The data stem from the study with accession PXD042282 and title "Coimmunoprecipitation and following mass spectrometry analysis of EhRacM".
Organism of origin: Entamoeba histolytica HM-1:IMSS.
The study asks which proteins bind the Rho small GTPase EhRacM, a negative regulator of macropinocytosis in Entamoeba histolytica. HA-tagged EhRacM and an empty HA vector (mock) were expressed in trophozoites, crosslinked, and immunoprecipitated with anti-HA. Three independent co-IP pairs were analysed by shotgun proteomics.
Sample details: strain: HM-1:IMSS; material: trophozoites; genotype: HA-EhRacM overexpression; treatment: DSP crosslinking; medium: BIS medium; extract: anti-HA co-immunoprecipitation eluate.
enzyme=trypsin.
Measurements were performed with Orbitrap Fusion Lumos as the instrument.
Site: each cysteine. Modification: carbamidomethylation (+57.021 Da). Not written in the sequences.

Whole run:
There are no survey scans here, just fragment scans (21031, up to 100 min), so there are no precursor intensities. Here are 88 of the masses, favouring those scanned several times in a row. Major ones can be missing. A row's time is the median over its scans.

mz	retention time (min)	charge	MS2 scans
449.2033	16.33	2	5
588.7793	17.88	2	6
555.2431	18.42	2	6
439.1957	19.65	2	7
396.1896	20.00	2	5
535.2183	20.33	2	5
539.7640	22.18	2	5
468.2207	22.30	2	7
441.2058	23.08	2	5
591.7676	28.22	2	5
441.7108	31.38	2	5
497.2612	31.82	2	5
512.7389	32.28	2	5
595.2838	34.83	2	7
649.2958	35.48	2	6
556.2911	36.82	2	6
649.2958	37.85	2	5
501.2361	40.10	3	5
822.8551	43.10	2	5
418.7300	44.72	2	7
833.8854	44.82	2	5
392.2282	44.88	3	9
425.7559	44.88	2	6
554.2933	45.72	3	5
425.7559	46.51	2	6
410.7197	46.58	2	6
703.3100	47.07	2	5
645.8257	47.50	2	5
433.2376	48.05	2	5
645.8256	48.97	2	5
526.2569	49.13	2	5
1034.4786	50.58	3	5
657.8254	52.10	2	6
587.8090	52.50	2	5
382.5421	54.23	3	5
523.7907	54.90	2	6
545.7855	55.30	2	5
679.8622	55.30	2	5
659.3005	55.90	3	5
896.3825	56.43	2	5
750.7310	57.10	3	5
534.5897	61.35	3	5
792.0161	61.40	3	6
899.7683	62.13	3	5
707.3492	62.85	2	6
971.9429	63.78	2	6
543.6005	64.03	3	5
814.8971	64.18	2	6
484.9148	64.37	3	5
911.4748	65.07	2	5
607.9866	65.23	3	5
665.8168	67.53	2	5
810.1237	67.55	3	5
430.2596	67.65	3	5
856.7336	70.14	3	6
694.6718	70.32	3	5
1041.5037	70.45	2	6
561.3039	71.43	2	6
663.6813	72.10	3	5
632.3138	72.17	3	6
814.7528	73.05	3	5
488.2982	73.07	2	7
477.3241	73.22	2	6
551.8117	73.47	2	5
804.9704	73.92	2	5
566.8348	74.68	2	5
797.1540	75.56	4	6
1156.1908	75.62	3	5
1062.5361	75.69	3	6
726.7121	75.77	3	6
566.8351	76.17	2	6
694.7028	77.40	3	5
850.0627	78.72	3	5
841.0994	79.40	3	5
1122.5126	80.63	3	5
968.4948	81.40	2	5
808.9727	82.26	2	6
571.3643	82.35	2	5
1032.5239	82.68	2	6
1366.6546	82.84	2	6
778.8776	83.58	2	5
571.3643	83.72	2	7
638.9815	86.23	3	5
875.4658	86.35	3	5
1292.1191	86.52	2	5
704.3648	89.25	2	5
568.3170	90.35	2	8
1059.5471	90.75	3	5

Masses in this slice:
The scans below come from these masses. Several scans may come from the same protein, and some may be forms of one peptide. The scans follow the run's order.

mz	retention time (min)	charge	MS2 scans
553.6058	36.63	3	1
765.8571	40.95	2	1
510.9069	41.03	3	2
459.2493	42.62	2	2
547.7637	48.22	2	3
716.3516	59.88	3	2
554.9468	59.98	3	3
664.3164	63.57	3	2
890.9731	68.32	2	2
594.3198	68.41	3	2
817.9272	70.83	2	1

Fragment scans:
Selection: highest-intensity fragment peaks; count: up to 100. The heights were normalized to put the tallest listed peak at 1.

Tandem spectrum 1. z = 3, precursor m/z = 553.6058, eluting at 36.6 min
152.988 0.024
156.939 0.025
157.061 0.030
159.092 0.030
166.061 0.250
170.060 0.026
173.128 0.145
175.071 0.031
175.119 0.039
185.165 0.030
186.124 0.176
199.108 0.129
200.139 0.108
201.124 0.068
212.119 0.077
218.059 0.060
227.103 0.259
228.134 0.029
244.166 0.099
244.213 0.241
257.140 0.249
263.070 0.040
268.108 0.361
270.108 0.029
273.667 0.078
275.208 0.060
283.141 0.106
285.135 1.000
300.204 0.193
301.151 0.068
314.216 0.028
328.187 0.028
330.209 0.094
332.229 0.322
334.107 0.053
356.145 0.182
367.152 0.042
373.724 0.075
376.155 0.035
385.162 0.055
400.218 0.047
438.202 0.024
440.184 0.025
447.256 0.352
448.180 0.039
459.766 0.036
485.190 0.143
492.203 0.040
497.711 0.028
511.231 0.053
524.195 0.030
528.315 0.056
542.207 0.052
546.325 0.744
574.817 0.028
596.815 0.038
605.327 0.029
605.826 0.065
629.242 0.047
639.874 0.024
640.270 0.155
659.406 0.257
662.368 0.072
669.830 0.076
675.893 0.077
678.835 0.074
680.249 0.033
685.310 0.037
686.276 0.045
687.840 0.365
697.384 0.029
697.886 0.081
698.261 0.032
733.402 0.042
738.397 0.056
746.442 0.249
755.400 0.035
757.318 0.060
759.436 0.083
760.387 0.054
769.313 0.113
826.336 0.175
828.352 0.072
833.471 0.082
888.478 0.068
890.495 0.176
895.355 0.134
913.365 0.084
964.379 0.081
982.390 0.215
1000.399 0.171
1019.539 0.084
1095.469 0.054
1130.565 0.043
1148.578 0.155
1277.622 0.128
Potential peptides: {"FHPEEEGSSIVDGKK": "99%"}
Assignments:
y2	275.208
y3	332.229
y4	447.256
y5	546.325
y5++	273.667
y6	659.406
y6++	330.209
y7	746.442
y7++	373.724
y8	833.471
y9	890.495
y10	1019.539
y11	1148.578
y12	1277.622
y13++	687.840
b2	285.135
b4	511.231
b5	640.270
b6	769.313
b6++	385.162
b7	826.336
b8	913.365
b9	1000.399
y5-H2O	528.315
y11-H2O	1130.565
y13-H2O++	678.835
b6-H2O++	376.155
b8-H2O	895.355
b8-H2O++	448.180
b9-H2O	982.390
b10-H2O	1095.469
a2	257.140
SS-H2O internal	157.061
SI-CO internal	173.128
SS internal	175.071
GK internal	186.124
PE-CO internal	199.108
SI internal	201.124
PE internal	227.103
DGK internal	301.151
IVD internal	328.187
PEE internal	356.145
VDGK internal	400.218
PEEE internal	485.190
PEEEG internal	542.207
PEEEGS internal	629.242

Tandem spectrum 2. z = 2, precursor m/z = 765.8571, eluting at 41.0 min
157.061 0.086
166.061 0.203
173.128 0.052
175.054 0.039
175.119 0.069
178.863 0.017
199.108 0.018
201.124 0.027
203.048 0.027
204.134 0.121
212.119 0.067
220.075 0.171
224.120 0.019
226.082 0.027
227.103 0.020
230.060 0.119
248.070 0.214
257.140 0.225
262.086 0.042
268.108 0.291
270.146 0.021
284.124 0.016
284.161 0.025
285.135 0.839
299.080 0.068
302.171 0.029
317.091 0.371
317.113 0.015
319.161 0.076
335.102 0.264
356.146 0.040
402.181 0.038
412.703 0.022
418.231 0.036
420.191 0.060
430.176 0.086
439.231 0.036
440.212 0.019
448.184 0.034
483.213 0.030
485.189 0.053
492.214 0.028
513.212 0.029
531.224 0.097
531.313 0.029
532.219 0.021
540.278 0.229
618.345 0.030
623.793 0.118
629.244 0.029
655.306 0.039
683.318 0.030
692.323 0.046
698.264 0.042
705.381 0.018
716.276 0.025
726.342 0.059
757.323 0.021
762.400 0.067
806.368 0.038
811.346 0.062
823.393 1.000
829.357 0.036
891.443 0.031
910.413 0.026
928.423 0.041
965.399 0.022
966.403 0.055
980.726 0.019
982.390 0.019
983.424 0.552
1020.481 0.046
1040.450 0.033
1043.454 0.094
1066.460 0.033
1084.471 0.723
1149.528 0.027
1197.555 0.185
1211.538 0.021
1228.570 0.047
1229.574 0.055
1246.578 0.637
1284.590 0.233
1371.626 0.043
Compared with scan 1, the neutral mass is about 128.10 Da lighter. The peaks in common include that scan's b2. Shifted by that mass: that scan's y3 to 204.134 (y2 here), y4 to 319.161 (y3 here), y5 to 418.231 (y4 here), y6 to 531.313 (y5 here), y7 to 618.345 (y6 here).
Potential peptides: {"FHPEEEGSSIVDGK": "99%"}
Assignments:
y2	204.134
y3	319.161
y4	418.231
y5	531.313
y6	618.345
y7	705.381
y8	762.400
y9	891.443
y10	1020.481
y11	1149.528
y12	1246.578
y12++	623.793
y13++	692.323
b2	285.135
y12-H2O	1228.570
y13-H2O++	683.318
b8-H2O++	448.184
b9-H2O	982.390
a2	257.140
PEE internal	356.146
PEEE internal	485.189
PEEEGS internal	629.244
y12-H2O isotope	1229.574
Likely also present: CSSLTCPADTTYR, charge 2, m/z 766.33; its peaks: y1 175.119, b2 248.070, b3 335.102, y3 439.231, y4 540.278, y5 655.306, y6 726.342, y7 823.393, y8 983.424, y9 1084.471, y10 1197.555, y11 1284.590, y12 1371.626

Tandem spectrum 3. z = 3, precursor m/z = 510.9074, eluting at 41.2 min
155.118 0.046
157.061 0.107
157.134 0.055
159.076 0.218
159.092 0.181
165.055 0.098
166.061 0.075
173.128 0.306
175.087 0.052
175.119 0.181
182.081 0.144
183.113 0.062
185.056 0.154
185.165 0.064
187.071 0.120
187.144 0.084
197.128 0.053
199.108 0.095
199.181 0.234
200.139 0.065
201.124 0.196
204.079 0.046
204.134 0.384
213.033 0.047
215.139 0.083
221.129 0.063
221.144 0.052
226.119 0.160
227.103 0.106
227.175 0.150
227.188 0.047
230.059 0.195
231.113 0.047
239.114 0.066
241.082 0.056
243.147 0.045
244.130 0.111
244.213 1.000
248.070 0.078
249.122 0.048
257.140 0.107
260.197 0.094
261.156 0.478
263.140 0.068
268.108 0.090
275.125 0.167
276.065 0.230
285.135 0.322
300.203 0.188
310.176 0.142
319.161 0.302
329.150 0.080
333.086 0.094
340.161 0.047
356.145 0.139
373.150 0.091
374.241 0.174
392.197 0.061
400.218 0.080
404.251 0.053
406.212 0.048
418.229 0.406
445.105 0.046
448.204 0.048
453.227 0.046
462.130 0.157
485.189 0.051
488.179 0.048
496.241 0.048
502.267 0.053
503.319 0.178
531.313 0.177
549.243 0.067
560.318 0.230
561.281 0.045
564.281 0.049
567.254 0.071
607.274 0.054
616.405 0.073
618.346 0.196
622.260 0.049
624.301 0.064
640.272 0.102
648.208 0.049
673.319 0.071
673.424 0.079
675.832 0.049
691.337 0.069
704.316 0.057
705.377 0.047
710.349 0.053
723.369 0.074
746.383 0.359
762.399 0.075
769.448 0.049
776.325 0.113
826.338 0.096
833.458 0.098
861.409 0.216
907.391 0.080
The same neutral mass as scan 2, at another charge and at about the same time. The peaks in common include scan 2's b2, y2, y3, y4, y5, y6, y7 and y8.
Potential peptides: {"FHPEEEGSSIVDGK": "99%"}
Assignments:
y2	204.134
y3	319.161
y4	418.229
y5	531.313
y6	618.346
y7	705.377
y8	762.399
b2	285.135
b5	640.272
b7	826.338
y4-H2O	400.218
b5-H2O	622.260
a2	257.140

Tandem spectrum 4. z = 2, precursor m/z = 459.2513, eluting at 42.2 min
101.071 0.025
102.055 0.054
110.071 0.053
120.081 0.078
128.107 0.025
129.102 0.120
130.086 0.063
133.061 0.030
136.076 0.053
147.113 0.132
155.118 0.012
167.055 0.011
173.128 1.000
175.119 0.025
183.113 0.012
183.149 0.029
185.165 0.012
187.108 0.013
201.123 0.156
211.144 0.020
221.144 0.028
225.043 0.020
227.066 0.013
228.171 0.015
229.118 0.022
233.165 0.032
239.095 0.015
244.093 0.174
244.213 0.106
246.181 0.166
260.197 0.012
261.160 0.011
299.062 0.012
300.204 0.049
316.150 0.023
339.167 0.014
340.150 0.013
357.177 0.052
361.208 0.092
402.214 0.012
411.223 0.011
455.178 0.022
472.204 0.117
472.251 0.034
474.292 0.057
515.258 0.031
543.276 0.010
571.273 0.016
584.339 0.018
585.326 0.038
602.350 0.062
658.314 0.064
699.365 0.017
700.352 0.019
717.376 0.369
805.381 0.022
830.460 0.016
Potential peptides: {"SLDQIDVK": "99%"}
Assignments:
y1	147.113
y2	246.181
y3	361.208
y4	474.292
y5	602.350
y6	717.376
y7	830.460
b2	201.123
b3	316.150
y1-H2O	129.102
y1-NH3	130.086
y2-H2O	228.171
y5-H2O	584.339
y5-NH3	585.326
y6-H2O	699.365
y6-NH3	700.352
b2-H2O	183.113
a2	173.128
LD internal	229.118
DQ internal	244.093
LDQ internal	357.177
DQID internal	472.204
immonium Q	101.071

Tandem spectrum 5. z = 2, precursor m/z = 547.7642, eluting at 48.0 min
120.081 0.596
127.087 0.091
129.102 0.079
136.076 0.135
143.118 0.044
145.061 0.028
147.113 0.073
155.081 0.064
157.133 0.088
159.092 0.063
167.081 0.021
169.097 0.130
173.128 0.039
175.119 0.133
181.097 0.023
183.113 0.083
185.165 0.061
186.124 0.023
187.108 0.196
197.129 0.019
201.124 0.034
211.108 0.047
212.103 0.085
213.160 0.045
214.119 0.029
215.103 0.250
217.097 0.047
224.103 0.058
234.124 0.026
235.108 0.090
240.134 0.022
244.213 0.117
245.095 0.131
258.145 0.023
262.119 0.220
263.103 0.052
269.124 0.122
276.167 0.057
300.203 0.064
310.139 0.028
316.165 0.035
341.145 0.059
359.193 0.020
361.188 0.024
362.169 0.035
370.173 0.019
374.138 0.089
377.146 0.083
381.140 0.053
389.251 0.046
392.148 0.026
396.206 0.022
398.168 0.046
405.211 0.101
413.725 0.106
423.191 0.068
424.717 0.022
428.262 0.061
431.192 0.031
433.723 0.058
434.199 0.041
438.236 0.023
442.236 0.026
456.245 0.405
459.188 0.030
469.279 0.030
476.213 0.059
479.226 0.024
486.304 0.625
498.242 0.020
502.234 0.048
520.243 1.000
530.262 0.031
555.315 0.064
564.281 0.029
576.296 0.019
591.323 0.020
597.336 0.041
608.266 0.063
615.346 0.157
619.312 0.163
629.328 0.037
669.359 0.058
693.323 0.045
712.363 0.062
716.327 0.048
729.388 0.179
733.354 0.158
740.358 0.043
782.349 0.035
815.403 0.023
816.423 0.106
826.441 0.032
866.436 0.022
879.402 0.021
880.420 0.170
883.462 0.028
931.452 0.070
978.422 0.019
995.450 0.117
Potential peptides: {"VDFNVPM(ox)EK": "99%"}
Assignments:
y1	147.113
y3	423.191
y4	520.243
y5	619.312
y6	733.354
y7	880.420
y8	995.450
b2	215.103
b3	362.169
b4	476.213
y1-H2O	129.102
y2-H2O	258.145
y3-CH4SO	359.193
y4-CH4SO	456.245
y4-H2O	502.234
y5-CH4SO	555.315
y6-CH4SO	669.359
y6-NH3	716.327
y7-CH4SO	816.423
y8-CH4SO	931.452
y8-NH3	978.422
b4-NH3	459.188
a2	187.108
FNV internal	361.188
PM(ox)E internal	374.138
DFN internal	377.146
immonium F	120.081

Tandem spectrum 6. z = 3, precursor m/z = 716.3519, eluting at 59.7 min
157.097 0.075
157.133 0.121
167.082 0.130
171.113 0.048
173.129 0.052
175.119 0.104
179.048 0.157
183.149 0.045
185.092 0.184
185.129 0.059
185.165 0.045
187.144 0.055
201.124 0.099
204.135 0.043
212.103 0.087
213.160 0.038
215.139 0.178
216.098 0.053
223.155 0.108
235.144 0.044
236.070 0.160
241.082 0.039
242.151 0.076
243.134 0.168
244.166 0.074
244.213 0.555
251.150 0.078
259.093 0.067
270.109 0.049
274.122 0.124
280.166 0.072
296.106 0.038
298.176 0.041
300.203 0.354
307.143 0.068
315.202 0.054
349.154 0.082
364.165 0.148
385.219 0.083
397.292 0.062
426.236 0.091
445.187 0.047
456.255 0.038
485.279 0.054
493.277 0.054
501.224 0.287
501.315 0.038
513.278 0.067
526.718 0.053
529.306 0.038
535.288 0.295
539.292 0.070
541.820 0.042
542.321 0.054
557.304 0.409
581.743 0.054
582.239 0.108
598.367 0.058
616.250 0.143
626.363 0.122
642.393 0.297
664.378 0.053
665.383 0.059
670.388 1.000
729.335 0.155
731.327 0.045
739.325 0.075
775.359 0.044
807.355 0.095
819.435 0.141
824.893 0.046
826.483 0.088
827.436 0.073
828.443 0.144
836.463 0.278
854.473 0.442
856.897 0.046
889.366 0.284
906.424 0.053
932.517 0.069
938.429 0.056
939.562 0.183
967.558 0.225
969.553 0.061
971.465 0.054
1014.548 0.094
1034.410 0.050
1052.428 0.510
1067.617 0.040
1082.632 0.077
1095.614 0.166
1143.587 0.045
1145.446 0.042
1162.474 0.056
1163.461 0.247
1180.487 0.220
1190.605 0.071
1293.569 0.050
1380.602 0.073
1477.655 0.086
Potential peptides: {"RIDATIPSIQYCLDHGCK": "99%"}
Assignments:
y2	307.143
y3	364.165
y4	501.224
y5	616.250
y6	729.335
y7	889.366
y7++	445.187
y8	1052.428
y8++	526.718
y9	1180.487
y10	1293.569
y11	1380.602
y12	1477.655
y12++	739.325
b3	385.219
b4	456.255
b5	557.304
b6	670.388
b8	854.473
b9	967.558
b10	1095.614
y8-H2O	1034.410
y9-H2O	1162.474
y9-NH3	1163.461
y9-H2O++	581.743
y9-NH3++	582.239
b5-H2O	539.292
b8-H2O	836.463
a5	529.306
a6	642.393
a8	826.483
a9	939.562
a10	1067.617
PS-CO internal	157.097
PS-H2O internal	167.082
SI-CO internal	173.129
PS internal	185.092
TI-CO internal	187.144
SI internal	201.124
TI internal	215.139
IQ internal	242.151
CL internal	274.122
IPS-H2O internal	280.166
IPS internal	298.176
PSIQ internal	426.236

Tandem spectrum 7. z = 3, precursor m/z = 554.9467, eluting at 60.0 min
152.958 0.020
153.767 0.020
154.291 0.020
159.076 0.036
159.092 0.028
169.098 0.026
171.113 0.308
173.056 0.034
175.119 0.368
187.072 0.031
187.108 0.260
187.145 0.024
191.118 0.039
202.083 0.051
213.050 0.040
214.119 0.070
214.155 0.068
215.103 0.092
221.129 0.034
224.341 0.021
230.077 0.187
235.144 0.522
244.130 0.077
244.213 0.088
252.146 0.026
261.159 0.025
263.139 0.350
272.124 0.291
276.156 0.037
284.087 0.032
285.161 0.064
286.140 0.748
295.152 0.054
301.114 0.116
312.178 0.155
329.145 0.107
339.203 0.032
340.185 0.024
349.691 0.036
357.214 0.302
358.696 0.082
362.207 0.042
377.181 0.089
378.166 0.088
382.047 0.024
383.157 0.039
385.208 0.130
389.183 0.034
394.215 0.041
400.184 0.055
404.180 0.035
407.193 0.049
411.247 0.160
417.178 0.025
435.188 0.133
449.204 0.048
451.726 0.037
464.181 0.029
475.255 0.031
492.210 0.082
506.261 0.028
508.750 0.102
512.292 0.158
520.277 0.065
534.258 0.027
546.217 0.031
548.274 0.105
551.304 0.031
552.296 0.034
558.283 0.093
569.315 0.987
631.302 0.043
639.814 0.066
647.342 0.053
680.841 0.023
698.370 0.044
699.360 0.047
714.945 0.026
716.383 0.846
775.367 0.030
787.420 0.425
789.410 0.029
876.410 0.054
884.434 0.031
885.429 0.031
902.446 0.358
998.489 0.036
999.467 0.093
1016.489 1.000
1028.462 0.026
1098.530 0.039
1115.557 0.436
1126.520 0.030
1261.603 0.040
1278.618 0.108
Potential peptides: {"LGDVYVNDAFGTVHR": "99%"}
Assignments:
y1	175.119
y2	312.178
y3	411.247
y4	512.292
y5	569.315
y5++	285.161
y6	716.383
y6++	358.696
y7	787.420
y7++	394.215
y8	902.446
y8++	451.726
y9	1016.489
y9++	508.750
y10	1115.557
y10++	558.283
y11	1278.618
y11++	639.814
y14++	775.367
b2	171.113
b3	286.140
b4	385.208
b5	548.274
b6	647.342
b8	876.410
y2-NH3	295.152
y5-H2O	551.304
y5-H2O++	276.156
y6-H2O	698.370
y6-NH3	699.360
y6-H2O++	349.691
y8-H2O	884.434
y8-NH3	885.429
y9-H2O	998.489
y9-NH3	999.467
y10-NH3	1098.530
y11-NH3	1261.603
y11-NH3++	631.302
y12-NH3++	680.841
a4	357.214
a5	520.277
GT internal	159.076
GD internal	173.056
DA internal	187.072
DV-CO internal	187.108
ND-CO internal	202.083
VN internal	214.119
DV internal	215.103
ND internal	230.077
VY-CO internal	235.144
VY internal	263.139
GDV internal	272.124
NDA internal	301.114
VND internal	329.145
VYV internal	362.207
YVN internal	377.181
DVY internal	378.166
VNDA internal	400.184
GDVY internal	435.188
YVND internal	492.210

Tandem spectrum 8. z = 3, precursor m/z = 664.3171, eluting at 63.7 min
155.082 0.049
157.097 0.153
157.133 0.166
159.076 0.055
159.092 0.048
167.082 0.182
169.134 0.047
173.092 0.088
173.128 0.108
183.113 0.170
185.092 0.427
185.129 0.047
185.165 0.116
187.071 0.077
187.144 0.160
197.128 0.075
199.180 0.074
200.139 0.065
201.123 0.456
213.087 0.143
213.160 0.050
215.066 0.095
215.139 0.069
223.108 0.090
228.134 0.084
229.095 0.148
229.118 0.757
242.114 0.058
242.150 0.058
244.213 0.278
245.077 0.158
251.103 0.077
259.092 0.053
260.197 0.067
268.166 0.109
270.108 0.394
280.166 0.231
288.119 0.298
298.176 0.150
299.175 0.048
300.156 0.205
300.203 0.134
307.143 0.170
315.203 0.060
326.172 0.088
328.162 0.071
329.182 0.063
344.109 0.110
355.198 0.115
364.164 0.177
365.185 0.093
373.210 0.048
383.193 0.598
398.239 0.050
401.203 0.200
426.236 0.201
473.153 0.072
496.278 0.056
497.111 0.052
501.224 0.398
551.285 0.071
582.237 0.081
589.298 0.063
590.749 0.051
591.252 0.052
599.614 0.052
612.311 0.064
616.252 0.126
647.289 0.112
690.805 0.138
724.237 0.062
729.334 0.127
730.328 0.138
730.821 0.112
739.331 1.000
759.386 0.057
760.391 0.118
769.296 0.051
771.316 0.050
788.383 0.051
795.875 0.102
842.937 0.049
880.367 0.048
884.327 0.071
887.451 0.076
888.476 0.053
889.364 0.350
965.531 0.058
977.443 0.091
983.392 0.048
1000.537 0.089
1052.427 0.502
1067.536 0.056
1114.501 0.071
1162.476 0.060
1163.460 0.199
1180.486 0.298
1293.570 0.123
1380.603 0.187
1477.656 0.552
Relative to scan 6, this peptide measures about 156.10 Da lighter. Recurring here: that scan's y6, y7, y8, y9, y10, y11, y12 and y12++. Shifted by that mass: that scan's b3 to 229.118 (b2 here), b4 to 300.156 (b3 here), b5 to 401.203 (b4 here).
Potential peptides: {"IDATIPSIQYCLDHGCK": "99%"}
Assignments:
y2	307.143
y3	364.164
y4	501.224
y5	616.252
y6	729.334
y7	889.364
y8	1052.427
y9	1180.486
y9++	590.749
y10	1293.570
y10++	647.289
y11	1380.603
y11++	690.805
y12	1477.656
y12++	739.331
y13++	795.875
b2	229.118
b3	300.156
b4	401.203
y9-H2O	1162.476
y9-NH3	1163.460
y9-NH3++	582.237
y12-H2O++	730.328
y12-NH3++	730.821
b4-H2O	383.193
b5-H2O	496.278
a2	201.123
a4	373.210
AT-H2O internal	155.082
PS-CO internal	157.097
DA-CO internal	159.076
PS-H2O internal	167.082
AT internal	173.092
PS internal	185.092
DA internal	187.071
TI-CO internal	187.144
TI-H2O internal	197.128
TI internal	215.139
IQ internal	242.150
DAT-H2O internal	270.108
IPS-H2O internal	280.166
DAT internal	288.119
IPS internal	298.176
SIQ internal	329.182
PSIQ internal	426.236
PSIQY internal	589.298
y9++ isotope	591.252

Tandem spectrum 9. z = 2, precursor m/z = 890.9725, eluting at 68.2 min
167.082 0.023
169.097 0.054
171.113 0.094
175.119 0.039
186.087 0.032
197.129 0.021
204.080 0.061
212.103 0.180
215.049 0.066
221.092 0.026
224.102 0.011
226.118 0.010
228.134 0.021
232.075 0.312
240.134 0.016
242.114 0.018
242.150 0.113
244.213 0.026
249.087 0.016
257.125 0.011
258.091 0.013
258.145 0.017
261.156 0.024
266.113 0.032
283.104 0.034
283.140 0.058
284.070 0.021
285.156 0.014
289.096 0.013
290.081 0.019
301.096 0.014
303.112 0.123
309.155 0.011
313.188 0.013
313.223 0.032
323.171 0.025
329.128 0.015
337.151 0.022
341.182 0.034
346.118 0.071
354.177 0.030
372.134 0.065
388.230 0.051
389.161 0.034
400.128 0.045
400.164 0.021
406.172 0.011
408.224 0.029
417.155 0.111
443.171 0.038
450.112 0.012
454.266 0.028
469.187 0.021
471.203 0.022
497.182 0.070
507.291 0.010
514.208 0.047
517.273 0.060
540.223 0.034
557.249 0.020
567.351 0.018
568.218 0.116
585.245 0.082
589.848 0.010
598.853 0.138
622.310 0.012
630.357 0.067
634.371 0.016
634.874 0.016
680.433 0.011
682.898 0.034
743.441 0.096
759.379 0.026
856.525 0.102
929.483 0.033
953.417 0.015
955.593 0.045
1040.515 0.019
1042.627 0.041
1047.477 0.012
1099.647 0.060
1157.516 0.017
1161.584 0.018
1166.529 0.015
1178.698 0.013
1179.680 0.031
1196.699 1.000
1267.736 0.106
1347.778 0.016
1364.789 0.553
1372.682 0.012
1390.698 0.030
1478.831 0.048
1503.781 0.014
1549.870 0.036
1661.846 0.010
Potential peptides: {"ACANPAPGSVILLENVR": "99%"}
Assignments:
y1	175.119
y3	388.230
y4	517.273
y5	630.357
y6	743.441
y7	856.525
y8	955.593
y9	1042.627
y10	1099.647
y11	1196.699
y11++	598.853
y12	1267.736
y12++	634.371
y13	1364.789
y13++	682.898
y14	1478.831
y15	1549.870
b2	232.075
b3	303.112
b4	417.155
b5	514.208
b6	585.245
y11-H2O	1178.698
y11-NH3	1179.680
y11-H2O++	589.848
b4-NH3	400.128
b5-NH3	497.182
b6-NH3	568.218
a2	204.080
a4	389.161
a6	557.249
PA internal	169.097
AN internal	186.087
NP internal	212.103
PGS-H2O internal	224.102
APG internal	226.118
PGS internal	242.114
ANP internal	283.140
PAPG internal	323.171
PGSV internal	341.182
CAN internal	346.118
ANPA internal	354.177
CANP internal	443.171
PGSVI internal	454.266
PGSVIL internal	567.351
y12++ isotope	634.874

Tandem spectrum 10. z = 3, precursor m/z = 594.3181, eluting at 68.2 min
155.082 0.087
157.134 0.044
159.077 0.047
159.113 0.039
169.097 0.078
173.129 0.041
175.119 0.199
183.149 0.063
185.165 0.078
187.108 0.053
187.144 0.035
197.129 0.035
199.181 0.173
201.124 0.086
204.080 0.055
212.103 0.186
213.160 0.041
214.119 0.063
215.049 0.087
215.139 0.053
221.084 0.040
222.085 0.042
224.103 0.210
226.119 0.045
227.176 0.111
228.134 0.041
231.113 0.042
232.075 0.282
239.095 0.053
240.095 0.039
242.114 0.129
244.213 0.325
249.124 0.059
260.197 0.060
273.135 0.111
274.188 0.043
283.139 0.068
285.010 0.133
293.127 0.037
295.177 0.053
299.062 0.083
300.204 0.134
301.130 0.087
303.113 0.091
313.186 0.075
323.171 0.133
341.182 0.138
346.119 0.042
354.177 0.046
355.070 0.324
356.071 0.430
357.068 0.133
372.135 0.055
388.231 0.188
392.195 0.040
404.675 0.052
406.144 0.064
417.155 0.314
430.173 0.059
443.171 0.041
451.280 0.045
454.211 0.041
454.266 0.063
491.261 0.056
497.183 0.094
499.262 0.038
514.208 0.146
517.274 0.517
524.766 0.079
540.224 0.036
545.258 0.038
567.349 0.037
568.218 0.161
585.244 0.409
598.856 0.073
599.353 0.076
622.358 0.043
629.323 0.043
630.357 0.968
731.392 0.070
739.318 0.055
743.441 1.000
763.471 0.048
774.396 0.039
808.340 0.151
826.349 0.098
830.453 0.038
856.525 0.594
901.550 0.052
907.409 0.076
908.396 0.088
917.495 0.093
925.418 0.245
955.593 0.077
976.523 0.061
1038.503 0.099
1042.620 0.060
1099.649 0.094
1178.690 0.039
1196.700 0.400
The same neutral mass as scan 9, at another charge and at about the same time. The peaks in common include scan 9's y5, y6, y7, y8, y9, y10, y11 and y11++.
Potential peptides: {"ACANPAPGSVILLENVR": "99%"}
Assignments:
y1	175.119
y2	274.188
y3	388.231
y4	517.274
y5	630.357
y6	743.441
y7	856.525
y8	955.593
y9	1042.620
y10	1099.649
y11	1196.700
y11++	598.856
b2	232.075
b3	303.113
b4	417.155
b5	514.208
b6	585.244
b8	739.318
b9	826.349
b10	925.418
b11	1038.503
y4-H2O	499.262
y11-H2O	1178.690
b5-NH3	497.183
b6-NH3	568.218
b9-H2O	808.340
b10-H2O	907.409
b10-NH3	908.396
a2	204.080
PG internal	155.082
SV-CO internal	159.113
PA internal	169.097
VI-CO internal	185.165
SV internal	187.108
IL-CO internal	199.181
NP internal	212.103
VI internal	213.160
NV internal	214.119
PGS-H2O internal	224.103
APG internal	226.119
IL internal	227.176
PGS internal	242.114
ANP internal	283.139
PAPG internal	323.171
PGSV internal	341.182
CAN internal	346.119
ANPA internal	354.177
CANP internal	443.171
PGSVI internal	454.266
PGSVIL internal	567.349
y11++ isotope	599.353

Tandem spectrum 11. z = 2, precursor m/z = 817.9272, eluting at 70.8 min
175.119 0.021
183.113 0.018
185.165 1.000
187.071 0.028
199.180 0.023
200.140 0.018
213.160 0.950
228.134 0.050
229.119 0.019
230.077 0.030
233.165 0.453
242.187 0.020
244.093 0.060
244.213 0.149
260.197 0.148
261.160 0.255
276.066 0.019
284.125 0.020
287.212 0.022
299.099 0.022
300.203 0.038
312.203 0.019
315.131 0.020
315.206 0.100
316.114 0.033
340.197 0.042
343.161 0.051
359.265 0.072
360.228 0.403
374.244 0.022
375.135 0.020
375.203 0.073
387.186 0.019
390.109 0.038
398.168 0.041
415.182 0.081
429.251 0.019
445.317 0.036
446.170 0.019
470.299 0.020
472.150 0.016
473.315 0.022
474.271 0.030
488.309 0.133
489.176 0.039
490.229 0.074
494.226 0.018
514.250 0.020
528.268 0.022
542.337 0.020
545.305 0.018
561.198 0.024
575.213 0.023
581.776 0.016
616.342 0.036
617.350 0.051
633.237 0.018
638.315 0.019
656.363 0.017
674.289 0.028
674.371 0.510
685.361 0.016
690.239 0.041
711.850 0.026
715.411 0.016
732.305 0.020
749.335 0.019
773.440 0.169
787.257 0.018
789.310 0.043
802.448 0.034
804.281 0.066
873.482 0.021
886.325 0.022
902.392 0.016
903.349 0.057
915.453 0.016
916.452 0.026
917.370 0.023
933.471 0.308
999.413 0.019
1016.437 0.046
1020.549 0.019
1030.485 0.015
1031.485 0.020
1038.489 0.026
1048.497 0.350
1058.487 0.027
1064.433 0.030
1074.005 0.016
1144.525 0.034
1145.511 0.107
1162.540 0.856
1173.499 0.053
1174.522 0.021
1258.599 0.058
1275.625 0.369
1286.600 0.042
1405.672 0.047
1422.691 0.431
Potential peptides: {"VIFLNDCVGEEVIK": "99%"}
Assignments:
y2	260.197
y3	359.265
y4	488.309
y5	617.350
y6	674.371
y7	773.440
y8	933.471
y9	1048.497
y10	1162.540
y10++	581.776
y11	1275.625
y11++	638.315
y12	1422.691
y12++	711.850
b2	213.160
b3	360.228
b4	473.315
y2-H2O	242.187
y4-H2O	470.299
y6-H2O	656.363
y8-H2O	915.453
y8-NH3	916.452
y9-H2O	1030.485
y10-H2O	1144.525
y10-NH3	1145.511
y12-NH3	1405.672
b6-NH3	685.361
a2	185.165
a4	445.317
GE internal	187.071
LN-CO internal	200.140
LN internal	228.134
EV internal	229.119
ND internal	230.077
IF-CO internal	233.165
IF internal	261.160
DC internal	276.066
GEE internal	316.114
LND internal	343.161
IFL internal	374.244
DCV internal	375.135
FLN internal	375.203
NDC internal	390.109
VGEE internal	415.182
CVGE internal	446.170
NDCV internal	489.176
FLND internal	490.229

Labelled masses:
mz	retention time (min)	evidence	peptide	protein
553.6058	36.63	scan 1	FHPEEEGSSIVDGKK	Phosphoglycerate kinase (C4M192)
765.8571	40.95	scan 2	FHPEEEGSSIVDGK	Phosphoglycerate kinase (C4M192)
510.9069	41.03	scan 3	FHPEEEGSSIVDGK	Phosphoglycerate kinase (C4M192)
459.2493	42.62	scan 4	SLDQIDVK	Phosphoglycerate kinase (C4M192)
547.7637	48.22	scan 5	VDFNVPM(ox)EK	Phosphoglycerate kinase (C4M192)
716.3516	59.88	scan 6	RIDATIPSIQYCLDHGCK	Phosphoglycerate kinase (C4M192)
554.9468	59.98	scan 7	LGDVYVNDAFGTVHR	Phosphoglycerate kinase (C4M192)
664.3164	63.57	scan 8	IDATIPSIQYCLDHGCK	Phosphoglycerate kinase (C4M192)
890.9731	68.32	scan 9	ACANPAPGSVILLENVR	Phosphoglycerate kinase (C4M192)
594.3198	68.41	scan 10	ACANPAPGSVILLENVR	Phosphoglycerate kinase (C4M192)
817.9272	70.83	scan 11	VIFLNDCVGEEVIK	Phosphoglycerate kinase (C4M192)

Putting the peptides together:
- Scans 1, 2, 3, 4, 5, 6, 7, 8, 9, 10 and 11: 9 peptides of Phosphoglycerate kinase (EHI_188180, C4M192). These scans cover residues 7-14, 22-30, 38-55, 91-136 and 154-168 of its 415 residues.